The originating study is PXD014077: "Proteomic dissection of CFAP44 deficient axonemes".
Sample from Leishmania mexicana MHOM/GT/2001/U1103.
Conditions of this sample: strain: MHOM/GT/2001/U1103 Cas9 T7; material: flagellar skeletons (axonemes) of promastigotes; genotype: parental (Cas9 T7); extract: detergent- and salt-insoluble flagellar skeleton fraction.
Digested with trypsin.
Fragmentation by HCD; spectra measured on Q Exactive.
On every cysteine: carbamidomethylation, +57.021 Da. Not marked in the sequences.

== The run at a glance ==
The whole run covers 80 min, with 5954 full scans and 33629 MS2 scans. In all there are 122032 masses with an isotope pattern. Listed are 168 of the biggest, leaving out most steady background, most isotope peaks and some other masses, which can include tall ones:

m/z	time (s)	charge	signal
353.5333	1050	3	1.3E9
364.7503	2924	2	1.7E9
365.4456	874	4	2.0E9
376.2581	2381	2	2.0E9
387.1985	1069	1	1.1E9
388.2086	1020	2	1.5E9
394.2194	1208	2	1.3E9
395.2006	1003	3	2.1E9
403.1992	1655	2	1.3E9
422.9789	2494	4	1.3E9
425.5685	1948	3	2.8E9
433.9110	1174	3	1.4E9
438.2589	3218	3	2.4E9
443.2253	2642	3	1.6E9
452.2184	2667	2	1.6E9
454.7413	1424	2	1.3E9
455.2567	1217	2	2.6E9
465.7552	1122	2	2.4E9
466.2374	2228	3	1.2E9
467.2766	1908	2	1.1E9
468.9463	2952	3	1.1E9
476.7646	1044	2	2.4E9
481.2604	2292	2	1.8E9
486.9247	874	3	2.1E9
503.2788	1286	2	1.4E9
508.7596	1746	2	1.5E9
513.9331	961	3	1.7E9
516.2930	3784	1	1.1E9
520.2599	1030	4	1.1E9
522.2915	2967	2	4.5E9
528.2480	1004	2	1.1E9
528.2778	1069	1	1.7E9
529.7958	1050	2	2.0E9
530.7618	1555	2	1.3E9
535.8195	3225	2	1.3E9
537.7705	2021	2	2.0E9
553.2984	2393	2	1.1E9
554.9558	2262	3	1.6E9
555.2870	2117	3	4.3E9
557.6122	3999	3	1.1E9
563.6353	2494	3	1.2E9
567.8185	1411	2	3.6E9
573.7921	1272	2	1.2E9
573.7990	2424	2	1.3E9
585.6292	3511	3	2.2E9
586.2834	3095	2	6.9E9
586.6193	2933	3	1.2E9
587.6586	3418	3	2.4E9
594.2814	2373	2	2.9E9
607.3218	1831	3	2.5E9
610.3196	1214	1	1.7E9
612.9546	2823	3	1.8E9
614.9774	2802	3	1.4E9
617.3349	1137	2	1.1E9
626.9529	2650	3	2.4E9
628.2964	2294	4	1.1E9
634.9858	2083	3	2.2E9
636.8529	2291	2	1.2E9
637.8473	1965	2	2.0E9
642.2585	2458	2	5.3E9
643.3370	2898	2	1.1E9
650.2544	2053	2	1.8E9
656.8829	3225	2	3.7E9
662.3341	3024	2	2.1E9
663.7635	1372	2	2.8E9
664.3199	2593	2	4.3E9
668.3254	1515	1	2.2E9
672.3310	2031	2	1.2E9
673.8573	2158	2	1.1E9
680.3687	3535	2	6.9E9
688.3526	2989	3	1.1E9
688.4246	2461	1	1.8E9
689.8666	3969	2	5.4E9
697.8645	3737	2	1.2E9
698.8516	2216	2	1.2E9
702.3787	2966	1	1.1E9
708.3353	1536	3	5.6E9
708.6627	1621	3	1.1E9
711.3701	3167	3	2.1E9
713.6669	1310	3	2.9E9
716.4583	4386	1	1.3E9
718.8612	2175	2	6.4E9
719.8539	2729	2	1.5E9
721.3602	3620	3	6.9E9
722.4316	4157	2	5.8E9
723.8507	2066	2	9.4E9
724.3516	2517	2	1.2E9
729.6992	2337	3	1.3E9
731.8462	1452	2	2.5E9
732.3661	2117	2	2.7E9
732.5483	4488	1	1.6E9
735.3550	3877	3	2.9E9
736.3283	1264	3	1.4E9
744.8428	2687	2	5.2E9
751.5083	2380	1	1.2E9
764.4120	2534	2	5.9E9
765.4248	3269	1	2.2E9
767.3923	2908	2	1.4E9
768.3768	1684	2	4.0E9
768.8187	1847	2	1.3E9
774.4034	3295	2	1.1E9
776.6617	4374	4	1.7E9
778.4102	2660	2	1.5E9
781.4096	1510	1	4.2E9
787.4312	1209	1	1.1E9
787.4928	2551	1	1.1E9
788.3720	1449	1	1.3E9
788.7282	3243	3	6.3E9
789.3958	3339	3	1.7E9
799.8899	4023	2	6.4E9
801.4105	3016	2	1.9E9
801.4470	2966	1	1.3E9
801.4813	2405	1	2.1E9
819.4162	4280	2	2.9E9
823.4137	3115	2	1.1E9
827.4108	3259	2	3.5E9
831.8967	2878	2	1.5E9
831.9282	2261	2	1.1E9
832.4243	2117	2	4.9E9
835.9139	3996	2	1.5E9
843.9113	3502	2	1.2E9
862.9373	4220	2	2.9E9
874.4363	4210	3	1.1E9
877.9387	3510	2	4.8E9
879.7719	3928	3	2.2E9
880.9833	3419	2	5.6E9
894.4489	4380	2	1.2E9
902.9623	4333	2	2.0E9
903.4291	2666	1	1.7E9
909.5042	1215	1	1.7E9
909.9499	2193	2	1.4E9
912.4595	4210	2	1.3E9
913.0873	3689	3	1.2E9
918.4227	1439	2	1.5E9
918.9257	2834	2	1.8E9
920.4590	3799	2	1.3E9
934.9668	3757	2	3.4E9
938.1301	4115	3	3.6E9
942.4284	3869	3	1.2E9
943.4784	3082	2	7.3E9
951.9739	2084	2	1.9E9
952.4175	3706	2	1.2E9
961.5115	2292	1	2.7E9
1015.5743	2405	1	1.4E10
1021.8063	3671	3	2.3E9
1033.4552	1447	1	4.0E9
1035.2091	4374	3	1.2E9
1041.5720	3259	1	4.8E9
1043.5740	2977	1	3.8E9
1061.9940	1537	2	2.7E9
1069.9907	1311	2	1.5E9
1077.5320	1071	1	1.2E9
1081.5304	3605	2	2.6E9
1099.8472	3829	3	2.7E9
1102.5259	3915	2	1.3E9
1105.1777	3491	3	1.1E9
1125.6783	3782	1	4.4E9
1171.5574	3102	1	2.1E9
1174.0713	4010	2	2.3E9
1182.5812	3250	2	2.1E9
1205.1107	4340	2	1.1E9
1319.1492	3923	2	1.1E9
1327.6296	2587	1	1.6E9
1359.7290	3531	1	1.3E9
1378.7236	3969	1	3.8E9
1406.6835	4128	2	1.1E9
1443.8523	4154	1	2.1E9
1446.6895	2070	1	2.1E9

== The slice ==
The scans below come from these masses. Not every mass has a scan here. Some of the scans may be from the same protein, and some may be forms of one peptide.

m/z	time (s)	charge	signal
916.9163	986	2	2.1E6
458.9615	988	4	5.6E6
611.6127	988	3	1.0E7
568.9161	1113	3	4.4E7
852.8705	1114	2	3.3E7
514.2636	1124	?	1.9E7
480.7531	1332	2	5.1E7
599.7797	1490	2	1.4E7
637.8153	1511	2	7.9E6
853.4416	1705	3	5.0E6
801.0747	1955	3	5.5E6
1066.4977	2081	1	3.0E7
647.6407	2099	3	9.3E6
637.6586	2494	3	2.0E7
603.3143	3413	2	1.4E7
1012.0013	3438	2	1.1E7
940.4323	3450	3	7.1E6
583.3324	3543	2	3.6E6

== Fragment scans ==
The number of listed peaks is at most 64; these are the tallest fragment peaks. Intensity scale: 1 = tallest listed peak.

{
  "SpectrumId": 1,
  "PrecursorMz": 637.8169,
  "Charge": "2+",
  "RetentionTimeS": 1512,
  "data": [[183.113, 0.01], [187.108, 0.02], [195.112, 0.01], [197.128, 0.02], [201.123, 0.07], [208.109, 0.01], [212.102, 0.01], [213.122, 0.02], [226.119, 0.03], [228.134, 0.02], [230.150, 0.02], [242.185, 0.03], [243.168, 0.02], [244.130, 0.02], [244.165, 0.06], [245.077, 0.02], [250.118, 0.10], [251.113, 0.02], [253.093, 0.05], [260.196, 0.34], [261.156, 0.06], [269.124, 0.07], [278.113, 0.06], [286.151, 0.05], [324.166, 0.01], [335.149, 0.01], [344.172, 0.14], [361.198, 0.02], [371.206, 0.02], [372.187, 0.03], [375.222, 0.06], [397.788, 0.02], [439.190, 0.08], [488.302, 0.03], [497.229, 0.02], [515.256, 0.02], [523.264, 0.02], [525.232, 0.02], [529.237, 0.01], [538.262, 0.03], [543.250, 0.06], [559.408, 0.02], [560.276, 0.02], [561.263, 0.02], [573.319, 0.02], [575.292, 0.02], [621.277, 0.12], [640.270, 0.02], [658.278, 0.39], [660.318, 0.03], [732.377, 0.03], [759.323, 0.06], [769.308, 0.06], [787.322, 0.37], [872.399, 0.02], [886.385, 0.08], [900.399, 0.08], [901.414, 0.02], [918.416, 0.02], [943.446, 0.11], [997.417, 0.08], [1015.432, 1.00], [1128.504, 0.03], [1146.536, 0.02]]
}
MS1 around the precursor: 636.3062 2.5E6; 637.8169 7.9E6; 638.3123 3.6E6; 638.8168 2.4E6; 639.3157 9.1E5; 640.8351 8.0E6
Call: ERQEDELDLK (99%)
Matched peaks: 242.185 is y2-H2O; 243.168 is y2-NH3; 245.077 is ED internal; 260.196 is y2; 269.124 is b2-NH3; 286.151 is b2; 375.222 is y3; 488.302 is y4; 515.256 is a4; 529.237 is RQED internal; 543.250 is b4; 640.270 is b5-H2O; 658.278 is b5; 732.377 is y6; 759.323 is a6; 769.308 is b6-H2O; 787.322 is b6; 900.399 is b7; 997.417 is b8-H2O; 1015.432 is b8; 1128.504 is b9

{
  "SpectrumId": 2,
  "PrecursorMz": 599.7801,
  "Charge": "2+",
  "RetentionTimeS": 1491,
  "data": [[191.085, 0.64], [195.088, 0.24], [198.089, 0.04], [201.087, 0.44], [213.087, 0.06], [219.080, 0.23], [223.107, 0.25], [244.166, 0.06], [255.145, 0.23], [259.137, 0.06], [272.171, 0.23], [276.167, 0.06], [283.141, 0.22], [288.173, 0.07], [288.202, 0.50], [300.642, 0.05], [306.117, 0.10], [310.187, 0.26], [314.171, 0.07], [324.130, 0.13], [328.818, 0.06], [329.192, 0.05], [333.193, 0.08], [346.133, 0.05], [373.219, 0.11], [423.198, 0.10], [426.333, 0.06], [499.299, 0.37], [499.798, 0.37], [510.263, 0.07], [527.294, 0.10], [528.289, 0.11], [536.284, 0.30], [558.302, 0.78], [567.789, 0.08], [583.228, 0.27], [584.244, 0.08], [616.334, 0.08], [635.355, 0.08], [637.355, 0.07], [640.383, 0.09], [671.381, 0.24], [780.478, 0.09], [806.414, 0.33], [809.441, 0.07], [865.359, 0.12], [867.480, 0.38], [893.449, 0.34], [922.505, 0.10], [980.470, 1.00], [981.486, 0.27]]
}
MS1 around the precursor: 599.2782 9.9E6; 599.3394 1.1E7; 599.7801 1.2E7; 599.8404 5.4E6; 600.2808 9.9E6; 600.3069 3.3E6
Call: SMSSGNVYTPR (99%)
Matched peaks: 191.085 is a2; 219.080 is b2; 255.145 is y2-NH3; 272.171 is y2; 346.133 is SSGN internal; 373.219 is y3; 536.284 is y4; 635.355 is y5; 806.414 is y7; 893.449 is y8; 980.470 is y9
Probably co-isolated: AELGRLPANTR (2+, m/z 599.34): 201.087 is b2; 276.167 is y2; 314.171 is b3; 527.294 is b5; 558.302 is y5; 671.381 is y6; 922.505 is b9

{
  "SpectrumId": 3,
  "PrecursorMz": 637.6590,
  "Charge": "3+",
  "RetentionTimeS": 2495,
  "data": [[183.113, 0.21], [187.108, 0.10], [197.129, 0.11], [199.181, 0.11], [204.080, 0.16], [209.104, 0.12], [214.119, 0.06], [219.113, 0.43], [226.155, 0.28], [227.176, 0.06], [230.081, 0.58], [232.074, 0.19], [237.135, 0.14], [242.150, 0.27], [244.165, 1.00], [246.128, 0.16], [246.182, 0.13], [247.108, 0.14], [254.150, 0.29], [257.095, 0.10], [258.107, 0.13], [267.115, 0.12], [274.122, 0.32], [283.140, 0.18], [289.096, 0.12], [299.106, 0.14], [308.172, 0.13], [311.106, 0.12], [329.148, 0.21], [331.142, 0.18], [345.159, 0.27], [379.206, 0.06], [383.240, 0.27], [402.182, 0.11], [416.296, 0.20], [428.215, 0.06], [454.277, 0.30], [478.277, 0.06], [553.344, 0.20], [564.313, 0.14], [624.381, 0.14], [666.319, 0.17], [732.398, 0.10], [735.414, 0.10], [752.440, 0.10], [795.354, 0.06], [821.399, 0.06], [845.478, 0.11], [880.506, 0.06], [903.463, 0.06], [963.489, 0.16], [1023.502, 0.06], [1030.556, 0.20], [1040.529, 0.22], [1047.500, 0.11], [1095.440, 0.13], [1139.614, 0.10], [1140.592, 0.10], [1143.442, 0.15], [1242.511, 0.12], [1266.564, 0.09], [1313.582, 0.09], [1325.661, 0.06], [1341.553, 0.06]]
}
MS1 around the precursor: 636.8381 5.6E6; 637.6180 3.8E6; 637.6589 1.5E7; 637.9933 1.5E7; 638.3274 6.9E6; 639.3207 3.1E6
Call: LCAVAAADVCQQAVAHVK (99%)
Matched peaks: 214.119 is AAA internal; 242.150 is AVA internal; 246.128 is a2; 246.182 is y2; 258.107 is AAD internal; 274.122 is b2; 308.172 is VAH internal; 329.148 is AAAD internal; 331.142 is CAV internal; 345.159 is b3; 379.206 is AVAH internal; 383.240 is y3; 402.182 is CAVA internal; 454.277 is y4; 553.344 is y5; 624.381 is y6; 735.414 is y7-NH3; 752.440 is y7; 880.506 is y8; 1023.502 is y9-NH3; 1040.529 is y9; 1325.661 is y12

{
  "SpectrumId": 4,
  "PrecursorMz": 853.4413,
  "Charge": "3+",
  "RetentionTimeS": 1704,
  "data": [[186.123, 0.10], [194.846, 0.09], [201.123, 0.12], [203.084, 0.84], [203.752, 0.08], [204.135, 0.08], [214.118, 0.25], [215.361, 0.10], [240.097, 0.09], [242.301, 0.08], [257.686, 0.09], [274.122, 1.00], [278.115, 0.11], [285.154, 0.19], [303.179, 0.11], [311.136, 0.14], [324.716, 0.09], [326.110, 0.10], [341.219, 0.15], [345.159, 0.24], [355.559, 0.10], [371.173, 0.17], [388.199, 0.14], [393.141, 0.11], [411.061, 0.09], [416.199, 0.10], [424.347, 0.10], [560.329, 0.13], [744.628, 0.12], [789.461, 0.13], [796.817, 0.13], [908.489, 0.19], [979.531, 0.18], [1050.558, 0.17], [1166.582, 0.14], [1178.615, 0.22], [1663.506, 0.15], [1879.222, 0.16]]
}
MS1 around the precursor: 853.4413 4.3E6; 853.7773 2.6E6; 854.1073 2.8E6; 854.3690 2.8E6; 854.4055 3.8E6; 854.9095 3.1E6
Call: AMAAAAQQPQSHAQVAPLPETQRR selected as M+1 (20%); alternatively AMAAAAQQPQSHAQ(+0.98)VAPLPETQRR (20%); alternatively AMAAAAQQPQ(+0.98)SHAQVAPLPETQRR (15%)
Matched peaks for the first candidate: 203.084 is b2; 214.118 is AAA internal; 274.122 is b3; 285.154 is AAAA internal; 345.159 is b4; 388.199 is a5; 416.199 is b5; 560.329 is y4; 979.531 is y8-NH3; 1050.558 is y9-NH3

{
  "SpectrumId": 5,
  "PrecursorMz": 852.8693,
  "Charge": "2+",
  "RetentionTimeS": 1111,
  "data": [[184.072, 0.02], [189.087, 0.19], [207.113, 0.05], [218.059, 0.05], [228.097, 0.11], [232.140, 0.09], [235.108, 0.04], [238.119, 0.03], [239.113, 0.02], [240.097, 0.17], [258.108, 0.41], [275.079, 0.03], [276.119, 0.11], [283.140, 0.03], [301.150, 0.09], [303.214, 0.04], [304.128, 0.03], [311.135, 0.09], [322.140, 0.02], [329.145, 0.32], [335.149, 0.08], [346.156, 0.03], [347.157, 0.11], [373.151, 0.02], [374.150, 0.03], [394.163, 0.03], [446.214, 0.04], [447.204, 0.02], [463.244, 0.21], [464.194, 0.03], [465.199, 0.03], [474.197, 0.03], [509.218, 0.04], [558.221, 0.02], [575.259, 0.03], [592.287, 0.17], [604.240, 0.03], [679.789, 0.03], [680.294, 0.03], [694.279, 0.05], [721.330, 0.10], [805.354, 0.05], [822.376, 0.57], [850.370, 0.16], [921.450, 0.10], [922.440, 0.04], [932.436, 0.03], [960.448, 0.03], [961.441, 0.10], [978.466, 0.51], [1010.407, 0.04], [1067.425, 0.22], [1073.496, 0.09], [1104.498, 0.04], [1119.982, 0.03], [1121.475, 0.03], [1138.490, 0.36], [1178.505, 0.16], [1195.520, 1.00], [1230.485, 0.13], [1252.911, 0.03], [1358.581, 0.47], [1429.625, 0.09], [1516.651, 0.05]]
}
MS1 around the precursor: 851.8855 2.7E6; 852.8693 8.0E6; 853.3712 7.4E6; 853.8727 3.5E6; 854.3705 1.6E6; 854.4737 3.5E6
Call: TSSAYGCGVTEECRK (99%)
Matched peaks: 189.087 is b2; 207.113 is AY-CO internal; 218.059 is GC internal; 235.108 is AY internal; 258.108 is b3-H2O; 275.079 is GCG internal; 276.119 is b3; 303.214 is y2; 304.128 is SAY-H2O internal; 322.140 is SAY internal; 329.145 is b4-H2O; 347.157 is b4; 374.150 is GCGV internal; 446.214 is y3-NH3; 463.244 is y3; 575.259 is y4-NH3; 592.287 is y4; 679.789 is y11^2+; 680.294 is y11^2+ iso1; 721.330 is y5; 805.354 is y6-NH3; 822.376 is y6; 921.450 is y7; 960.448 is y8-H2O; 961.441 is y8-NH3; 978.466 is y8; 1121.475 is y9-NH3; 1138.490 is y9; 1195.520 is y10; 1358.581 is y11; 1429.625 is y12; 1516.651 is y13

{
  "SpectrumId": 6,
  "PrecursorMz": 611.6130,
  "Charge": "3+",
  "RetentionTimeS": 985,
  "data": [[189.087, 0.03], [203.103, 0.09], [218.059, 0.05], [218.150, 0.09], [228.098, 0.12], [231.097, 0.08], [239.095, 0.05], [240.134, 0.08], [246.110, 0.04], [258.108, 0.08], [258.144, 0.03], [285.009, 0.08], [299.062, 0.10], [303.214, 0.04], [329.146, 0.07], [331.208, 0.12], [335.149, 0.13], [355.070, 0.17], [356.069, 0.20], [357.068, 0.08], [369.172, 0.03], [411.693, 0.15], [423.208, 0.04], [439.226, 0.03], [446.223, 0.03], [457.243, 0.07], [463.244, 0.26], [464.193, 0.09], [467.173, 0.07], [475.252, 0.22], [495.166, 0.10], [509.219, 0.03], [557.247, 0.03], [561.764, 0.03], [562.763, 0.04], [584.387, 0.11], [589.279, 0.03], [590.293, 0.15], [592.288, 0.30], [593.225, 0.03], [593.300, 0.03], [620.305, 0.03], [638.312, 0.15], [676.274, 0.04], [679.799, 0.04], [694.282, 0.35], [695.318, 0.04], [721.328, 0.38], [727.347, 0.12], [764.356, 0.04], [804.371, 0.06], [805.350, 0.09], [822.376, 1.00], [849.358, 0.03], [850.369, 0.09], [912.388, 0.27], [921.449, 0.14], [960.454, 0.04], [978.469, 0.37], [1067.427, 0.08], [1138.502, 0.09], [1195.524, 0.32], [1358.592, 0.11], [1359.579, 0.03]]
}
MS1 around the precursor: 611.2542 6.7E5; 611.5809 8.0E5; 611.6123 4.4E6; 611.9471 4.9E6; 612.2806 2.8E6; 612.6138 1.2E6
Against scan 5, this peptide measures about 128.09 Da heavier. Recurring here: scan 5's y5, y6, y7, y8, y9, y10, y11 and y11^2+. Shifted by that mass: that scan's b4 to 475.252 (b5 here).
Call: KTSSAYGCGVTEECRK (99%)
Matched peaks: 189.087 is TS internal; 203.103 is TE-CO internal; 218.059 is GC internal; 228.098 is SSA-H2O internal; 231.097 is TE internal; 240.134 is GVT-H2O internal; 246.110 is SSA internal; 258.144 is GVT internal; 303.214 is y2; 411.693 is y6^2+; 446.223 is y3-NH3; 457.243 is b5-H2O; 463.244 is y3; 475.252 is b5; 592.288 is y4; 620.305 is b6-H2O; 638.312 is b6; 679.799 is y11^2+; 721.328 is y5; 804.371 is y6-H2O; 805.350 is y6-NH3; 822.376 is y6; 912.388 is b9; 921.449 is y7; 960.454 is y8-H2O; 978.469 is y8; 1138.502 is y9; 1195.524 is y10; 1358.592 is y11

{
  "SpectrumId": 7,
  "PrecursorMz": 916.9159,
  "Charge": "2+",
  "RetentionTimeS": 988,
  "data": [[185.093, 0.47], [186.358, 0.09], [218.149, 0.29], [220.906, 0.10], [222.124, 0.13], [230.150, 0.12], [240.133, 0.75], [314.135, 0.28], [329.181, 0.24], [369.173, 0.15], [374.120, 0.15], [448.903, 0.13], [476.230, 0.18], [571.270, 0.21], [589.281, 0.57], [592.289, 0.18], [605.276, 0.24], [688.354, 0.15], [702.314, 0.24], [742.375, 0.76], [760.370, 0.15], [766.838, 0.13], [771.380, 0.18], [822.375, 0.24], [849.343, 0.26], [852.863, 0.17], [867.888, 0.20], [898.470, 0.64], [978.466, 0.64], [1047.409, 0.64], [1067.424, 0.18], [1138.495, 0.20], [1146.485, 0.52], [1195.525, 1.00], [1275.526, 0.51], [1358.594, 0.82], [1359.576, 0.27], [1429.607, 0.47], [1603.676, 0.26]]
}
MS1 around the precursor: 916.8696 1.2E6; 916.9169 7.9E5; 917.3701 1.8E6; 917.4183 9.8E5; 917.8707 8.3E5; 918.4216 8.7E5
Same neutral mass as scan 6, in a different charge state and at about the same time. The peaks in common include scan 6's y4, y6, y8, y9, y10 and y11.
Call: KTSSAYGCGVTEECRK (99%)
Matched peaks: 230.150 is b2; 592.289 is y4; 822.375 is y6; 852.863 is y15^2+; 978.466 is y8; 1138.495 is y9; 1195.525 is y10; 1358.594 is y11; 1429.607 is y12; 1603.676 is y14

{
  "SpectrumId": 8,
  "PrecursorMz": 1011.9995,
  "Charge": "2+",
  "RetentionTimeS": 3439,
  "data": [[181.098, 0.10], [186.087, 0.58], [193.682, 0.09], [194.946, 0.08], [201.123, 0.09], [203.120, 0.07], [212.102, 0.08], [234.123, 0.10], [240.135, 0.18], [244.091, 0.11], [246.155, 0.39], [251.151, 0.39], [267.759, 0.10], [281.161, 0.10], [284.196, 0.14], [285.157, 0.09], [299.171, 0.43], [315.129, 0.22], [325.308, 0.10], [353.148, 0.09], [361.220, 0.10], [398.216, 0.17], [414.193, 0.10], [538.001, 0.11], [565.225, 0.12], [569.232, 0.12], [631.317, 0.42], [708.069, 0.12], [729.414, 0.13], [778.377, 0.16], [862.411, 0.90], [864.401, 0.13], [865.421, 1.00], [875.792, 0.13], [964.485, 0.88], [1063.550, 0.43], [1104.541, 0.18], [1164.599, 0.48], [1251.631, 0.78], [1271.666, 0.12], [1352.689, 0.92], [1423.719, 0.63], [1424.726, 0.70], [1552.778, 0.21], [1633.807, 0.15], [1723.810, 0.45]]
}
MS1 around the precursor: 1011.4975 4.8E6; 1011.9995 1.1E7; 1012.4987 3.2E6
Call: NALGNEATSTVVSFAANEAR selected as M+1 (99%)
Matched peaks: 186.087 is b2; 201.123 is TV internal; 244.091 is NE internal; 246.155 is y2; 281.161 is b3-H2O; 285.157 is LGN internal; 299.171 is b3; 315.129 is NEA internal; 631.317 is y6; 778.377 is y7; 862.411 is y17^2+; 865.421 is y8; 964.485 is y9; 1063.550 is y10; 1164.599 is y11; 1251.631 is y12; 1352.689 is y13; 1423.719 is y14; 1424.726 is y14 iso1; 1552.778 is y15; 1723.810 is y17

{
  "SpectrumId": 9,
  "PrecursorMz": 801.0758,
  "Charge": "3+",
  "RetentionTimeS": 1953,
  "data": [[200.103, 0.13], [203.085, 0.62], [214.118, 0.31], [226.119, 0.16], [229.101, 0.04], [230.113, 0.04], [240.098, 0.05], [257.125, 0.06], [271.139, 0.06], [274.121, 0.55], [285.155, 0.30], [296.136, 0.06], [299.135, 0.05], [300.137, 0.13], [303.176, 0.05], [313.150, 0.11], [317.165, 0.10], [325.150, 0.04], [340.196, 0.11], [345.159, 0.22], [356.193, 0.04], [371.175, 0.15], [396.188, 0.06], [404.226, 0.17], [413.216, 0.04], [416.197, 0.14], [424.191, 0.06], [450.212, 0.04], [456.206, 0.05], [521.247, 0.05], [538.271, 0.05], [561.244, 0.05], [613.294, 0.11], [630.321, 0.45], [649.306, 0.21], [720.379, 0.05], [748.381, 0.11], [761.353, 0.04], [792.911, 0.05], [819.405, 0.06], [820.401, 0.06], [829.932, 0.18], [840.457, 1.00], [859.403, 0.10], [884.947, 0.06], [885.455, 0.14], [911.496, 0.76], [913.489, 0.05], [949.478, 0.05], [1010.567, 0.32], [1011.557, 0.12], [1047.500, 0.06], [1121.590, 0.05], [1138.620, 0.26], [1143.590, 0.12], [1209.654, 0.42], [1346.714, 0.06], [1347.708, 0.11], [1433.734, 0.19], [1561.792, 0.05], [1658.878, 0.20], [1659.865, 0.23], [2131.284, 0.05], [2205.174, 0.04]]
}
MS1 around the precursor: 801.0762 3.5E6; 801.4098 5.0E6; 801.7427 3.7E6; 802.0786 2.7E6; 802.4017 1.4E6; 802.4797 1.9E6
Call: AMAAAAQQPQSHAQVAPLPETQR (99%)
Matched peaks: 200.103 is AQ internal; 203.085 is b2; 214.118 is AAA internal; 226.119 is QP internal; 230.113 is TQ internal; 257.125 is QQ internal; 271.139 is AAQ internal; 274.121 is b3; 285.155 is AAAA internal; 296.136 is SHA internal; 303.176 is y2; 313.150 is PQS internal; 317.165 is a4; 345.159 is b4; 404.226 is y3; 416.197 is b5; 424.191 is QSHA internal; 450.212 is PQSH internal; 456.206 is PETQ internal; 521.247 is PQSHA internal; 613.294 is y5-NH3; 630.321 is y5; 649.306 is PQSHAQ internal; 829.932 is y15^2+; 840.457 is y7; 884.947 is y16-H2O^2+; 885.455 is y16-NH3^2+; 911.496 is y8; 949.478 is y17-NH3^2+; 1010.567 is y9; 1121.590 is y10-NH3; 1138.620 is y10; 1209.654 is y11; 1346.714 is y12; 1433.734 is y13; 1561.792 is y14; 1658.878 is y15

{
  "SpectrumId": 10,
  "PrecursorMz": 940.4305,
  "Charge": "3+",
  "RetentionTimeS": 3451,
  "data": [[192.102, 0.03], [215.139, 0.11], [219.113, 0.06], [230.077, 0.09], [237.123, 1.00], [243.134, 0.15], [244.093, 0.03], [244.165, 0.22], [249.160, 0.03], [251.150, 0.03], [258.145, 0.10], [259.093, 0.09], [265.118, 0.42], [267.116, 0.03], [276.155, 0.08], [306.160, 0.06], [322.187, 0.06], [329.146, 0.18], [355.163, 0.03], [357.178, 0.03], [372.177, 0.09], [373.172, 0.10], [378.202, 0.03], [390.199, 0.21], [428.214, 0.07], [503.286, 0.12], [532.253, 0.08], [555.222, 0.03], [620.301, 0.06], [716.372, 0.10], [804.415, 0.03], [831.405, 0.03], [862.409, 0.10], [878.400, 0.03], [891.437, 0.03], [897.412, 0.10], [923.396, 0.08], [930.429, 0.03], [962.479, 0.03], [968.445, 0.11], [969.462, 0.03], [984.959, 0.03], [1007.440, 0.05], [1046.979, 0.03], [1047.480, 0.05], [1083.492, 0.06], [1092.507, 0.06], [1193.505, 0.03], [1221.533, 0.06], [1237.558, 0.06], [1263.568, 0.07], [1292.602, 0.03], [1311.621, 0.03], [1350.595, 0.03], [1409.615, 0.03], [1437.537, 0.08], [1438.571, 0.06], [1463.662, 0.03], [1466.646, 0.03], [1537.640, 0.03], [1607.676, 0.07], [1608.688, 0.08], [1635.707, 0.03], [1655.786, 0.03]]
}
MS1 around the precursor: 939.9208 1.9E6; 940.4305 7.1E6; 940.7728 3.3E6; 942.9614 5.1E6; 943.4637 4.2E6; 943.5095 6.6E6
Call: not identified

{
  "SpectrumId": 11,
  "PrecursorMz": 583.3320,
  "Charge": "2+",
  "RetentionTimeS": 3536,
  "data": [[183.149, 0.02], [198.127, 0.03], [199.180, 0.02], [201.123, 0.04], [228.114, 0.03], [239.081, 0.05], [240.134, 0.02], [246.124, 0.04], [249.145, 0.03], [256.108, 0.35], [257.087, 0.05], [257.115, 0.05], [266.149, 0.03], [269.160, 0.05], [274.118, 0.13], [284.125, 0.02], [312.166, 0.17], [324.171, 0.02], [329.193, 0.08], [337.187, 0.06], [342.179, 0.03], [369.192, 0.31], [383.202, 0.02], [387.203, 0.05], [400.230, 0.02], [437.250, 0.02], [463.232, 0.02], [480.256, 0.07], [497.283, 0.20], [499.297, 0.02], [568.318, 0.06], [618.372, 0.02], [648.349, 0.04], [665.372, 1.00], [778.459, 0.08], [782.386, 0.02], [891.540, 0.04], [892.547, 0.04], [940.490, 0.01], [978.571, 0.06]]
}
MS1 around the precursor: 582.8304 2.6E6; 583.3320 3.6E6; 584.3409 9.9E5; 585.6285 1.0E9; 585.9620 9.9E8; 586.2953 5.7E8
Call: WSLLPAPAPGR selected as M+1 (99%)
Matched peaks: 201.123 is SL internal; 240.134 is APA internal; 246.124 is a2; 249.145 is y5^2+; 256.108 is b2-H2O; 266.149 is PAP internal; 274.118 is b2; 312.166 is y3-NH3; 329.193 is y3; 337.187 is PAPA internal; 369.192 is b3-H2O; 383.202 is y4-NH3; 387.203 is b3; 400.230 is y4; 480.256 is y5-NH3; 497.283 is y5; 568.318 is y6; 648.349 is y7-NH3; 665.372 is y7; 778.459 is y8; 891.540 is y9; 892.547 is y9 iso1; 978.571 is y10

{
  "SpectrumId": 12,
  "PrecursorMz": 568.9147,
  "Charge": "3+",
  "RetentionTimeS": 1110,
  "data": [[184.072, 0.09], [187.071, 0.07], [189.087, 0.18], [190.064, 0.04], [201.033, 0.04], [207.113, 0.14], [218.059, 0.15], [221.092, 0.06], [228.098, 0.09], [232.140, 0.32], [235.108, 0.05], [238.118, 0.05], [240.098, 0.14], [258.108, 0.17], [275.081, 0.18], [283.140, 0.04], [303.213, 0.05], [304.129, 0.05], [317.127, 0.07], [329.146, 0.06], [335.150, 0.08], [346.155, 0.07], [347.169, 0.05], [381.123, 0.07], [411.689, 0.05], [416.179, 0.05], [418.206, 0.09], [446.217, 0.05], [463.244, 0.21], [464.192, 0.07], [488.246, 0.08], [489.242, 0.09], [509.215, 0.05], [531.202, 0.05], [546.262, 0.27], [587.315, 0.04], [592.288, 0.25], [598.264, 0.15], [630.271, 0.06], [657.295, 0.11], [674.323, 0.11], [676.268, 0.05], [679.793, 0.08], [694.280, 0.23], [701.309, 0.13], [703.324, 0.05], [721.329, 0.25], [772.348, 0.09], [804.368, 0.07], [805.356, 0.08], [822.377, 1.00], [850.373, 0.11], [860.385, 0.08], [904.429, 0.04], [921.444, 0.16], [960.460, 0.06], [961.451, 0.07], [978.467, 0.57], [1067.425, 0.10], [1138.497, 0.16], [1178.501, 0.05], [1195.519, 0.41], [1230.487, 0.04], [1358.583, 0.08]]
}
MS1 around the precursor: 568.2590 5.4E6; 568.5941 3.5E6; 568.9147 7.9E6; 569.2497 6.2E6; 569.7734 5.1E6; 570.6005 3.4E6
The same neutral mass as scan 5, at another charge and at about the same time. Recurring here: scan 5's y5, y6, y7, y8, y9, y10, y11 and y11^2+.
Call: TSSAYGCGVTEECRK (99%)
Matched peaks: 189.087 is b2; 190.064 is GC-CO internal; 207.113 is AY-CO internal; 218.059 is GC internal; 221.092 is YG internal; 235.108 is AY internal; 258.108 is b3-H2O; 275.081 is GCG internal; 303.213 is y2; 317.127 is CGV internal; 329.146 is b4-H2O; 381.123 is YGC internal; 411.689 is y6^2+; 446.217 is y3-NH3; 463.244 is y3; 592.288 is y4; 598.264 is y10^2+; 679.793 is y11^2+; 703.324 is y5-H2O; 721.329 is y5; 804.368 is y6-H2O; 805.356 is y6-NH3; 822.377 is y6; 921.444 is y7; 960.460 is y8-H2O; 978.467 is y8; 1138.497 is y9; 1178.501 is y10-NH3; 1195.519 is y10; 1358.583 is y11

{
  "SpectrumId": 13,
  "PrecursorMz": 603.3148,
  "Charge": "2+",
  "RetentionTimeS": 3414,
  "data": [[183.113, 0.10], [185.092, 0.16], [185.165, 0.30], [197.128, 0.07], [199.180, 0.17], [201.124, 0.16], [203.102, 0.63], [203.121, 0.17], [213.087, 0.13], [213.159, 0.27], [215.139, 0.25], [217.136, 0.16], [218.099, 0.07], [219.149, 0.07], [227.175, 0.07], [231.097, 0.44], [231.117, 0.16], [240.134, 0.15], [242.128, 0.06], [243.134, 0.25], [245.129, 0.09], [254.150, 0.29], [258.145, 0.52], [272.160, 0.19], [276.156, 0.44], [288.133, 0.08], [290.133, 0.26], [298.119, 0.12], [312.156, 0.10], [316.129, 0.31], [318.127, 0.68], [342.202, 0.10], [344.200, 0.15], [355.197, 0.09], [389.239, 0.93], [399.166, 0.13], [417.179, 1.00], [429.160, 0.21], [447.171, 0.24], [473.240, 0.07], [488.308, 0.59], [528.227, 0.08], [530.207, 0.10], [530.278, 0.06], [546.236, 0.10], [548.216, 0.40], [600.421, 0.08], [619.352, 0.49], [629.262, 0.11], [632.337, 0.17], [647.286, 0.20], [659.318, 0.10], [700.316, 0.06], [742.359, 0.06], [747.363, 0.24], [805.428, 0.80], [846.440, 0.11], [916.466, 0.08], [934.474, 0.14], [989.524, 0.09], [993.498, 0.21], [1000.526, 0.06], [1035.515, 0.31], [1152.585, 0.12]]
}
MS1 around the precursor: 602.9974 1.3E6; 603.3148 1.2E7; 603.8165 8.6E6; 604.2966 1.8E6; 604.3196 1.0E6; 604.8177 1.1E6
Call: AVTEWMVLEK (99%)
Matched peaks: 254.150 is b3-H2O; 258.145 is y2-H2O; 272.160 is b3; 276.156 is y2; 342.202 is VLE internal; 344.200 is MVL internal; 389.239 is y3; 399.166 is TEW-H2O internal; 417.179 is TEW internal; 429.160 is EWM-H2O internal; 447.171 is EWM internal; 473.240 is MVLE internal; 488.308 is y4; 530.278 is WMVL internal; 546.236 is EWMV internal; 548.216 is TEWM internal; 619.352 is y5; 700.316 is b6-H2O; 805.428 is y6; 916.466 is y7-H2O; 934.474 is y7; 1035.515 is y8

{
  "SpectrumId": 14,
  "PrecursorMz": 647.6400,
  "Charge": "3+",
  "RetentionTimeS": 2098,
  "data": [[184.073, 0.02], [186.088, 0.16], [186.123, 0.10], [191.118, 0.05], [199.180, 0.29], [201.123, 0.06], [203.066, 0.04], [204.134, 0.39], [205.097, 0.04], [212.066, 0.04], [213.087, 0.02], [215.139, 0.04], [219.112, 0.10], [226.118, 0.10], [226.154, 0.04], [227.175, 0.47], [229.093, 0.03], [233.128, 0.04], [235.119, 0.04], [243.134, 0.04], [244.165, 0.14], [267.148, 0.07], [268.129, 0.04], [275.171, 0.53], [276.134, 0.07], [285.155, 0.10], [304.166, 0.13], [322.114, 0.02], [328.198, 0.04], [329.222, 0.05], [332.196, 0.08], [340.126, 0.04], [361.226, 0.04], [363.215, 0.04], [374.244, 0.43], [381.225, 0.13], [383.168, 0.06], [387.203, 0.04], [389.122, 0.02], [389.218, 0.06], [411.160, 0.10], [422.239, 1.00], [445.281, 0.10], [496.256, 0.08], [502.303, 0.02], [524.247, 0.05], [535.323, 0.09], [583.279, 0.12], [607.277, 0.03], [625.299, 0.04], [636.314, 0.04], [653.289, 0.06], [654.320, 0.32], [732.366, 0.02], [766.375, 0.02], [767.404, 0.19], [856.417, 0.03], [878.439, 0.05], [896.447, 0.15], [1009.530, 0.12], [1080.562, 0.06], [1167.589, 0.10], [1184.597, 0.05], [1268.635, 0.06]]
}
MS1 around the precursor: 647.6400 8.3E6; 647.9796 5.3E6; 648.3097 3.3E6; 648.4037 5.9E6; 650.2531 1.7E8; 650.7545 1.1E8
Call: NAVNNCTSALEIASDHPK (99%)
Matched peaks: 186.088 is b2; 191.118 is y3^2+; 226.154 is y2-H2O; 244.165 is y2; 267.148 is b3-H2O; 268.129 is b3-NH3; 285.155 is b3; 322.114 is SDH-H2O internal; 340.126 is SDH internal; 363.215 is y3-H2O; 381.225 is y3; 389.122 is NNC internal; 411.160 is ASDH internal; 496.256 is y4; 583.279 is y5; 636.314 is y6-H2O; 654.320 is y6; 767.404 is y7; 878.439 is y8-H2O; 896.447 is y8; 1009.530 is y9; 1080.562 is y10; 1167.589 is y11; 1268.635 is y12

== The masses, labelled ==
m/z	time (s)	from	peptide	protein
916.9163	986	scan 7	KTSSAYGCGVTEECRK	EF-hand domain-containing protein (E9AT17)
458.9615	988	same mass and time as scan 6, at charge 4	KTSSAYGCGVTEECRK	EF-hand domain-containing protein (E9AT17)
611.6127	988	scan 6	KTSSAYGCGVTEECRK	EF-hand domain-containing protein (E9AT17)
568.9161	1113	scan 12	TSSAYGCGVTEECRK	EF-hand domain-containing protein (E9AT17)
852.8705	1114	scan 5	TSSAYGCGVTEECRK	EF-hand domain-containing protein (E9AT17)
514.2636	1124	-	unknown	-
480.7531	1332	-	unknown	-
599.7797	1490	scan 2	SMSSGNVYTPR	Uncharacterized protein (E9B093)
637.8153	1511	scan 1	ERQEDELDLK	Uncharacterized protein (E9ALU9)
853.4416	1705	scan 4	AMAAAAQQPQSHAQVAPLPETQRR selected as M+1 (only a guess)	Uncharacterized protein (E9B093), if the peptide is right
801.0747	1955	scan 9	AMAAAAQQPQSHAQVAPLPETQR	Uncharacterized protein (E9B093)
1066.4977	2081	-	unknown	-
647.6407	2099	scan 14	NAVNNCTSALEIASDHPK	Uncharacterized protein (E9ALU9)
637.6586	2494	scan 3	LCAVAAADVCQQAVAHVK	Uncharacterized protein (E9B093)
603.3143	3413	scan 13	AVTEWMVLEK	Uncharacterized protein (E9ALU9)
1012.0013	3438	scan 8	NALGNEATSTVVSFAANEAR selected as M+1	Uncharacterized protein (E9ALU9)
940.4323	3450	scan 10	unknown	-
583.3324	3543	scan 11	WSLLPAPAPGR selected as M+1	Uncharacterized protein (E9B093)

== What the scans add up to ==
- Scans 1, 8, 13 and 14: 4 peptides of Uncharacterized protein (LMXM_08_29_1240, E9ALU9). These scans cover residues 13-32, 443-452, 560-569 and 646-663 of its 725 residues.
- Scans 2, 3, 9 and 11: 4 peptides of Uncharacterized protein (LMXM_28_2700, E9B093). These scans cover residues 18-35, 146-167 and 211-233 of its 463 residues. Scan 4 may belong here too.
- Scans 5, 6, 7 and 12: 2 peptides of EF-hand domain-containing protein (LMXM_36_2400, E9AT17). These scans cover residues 280-295 of its 338 residues.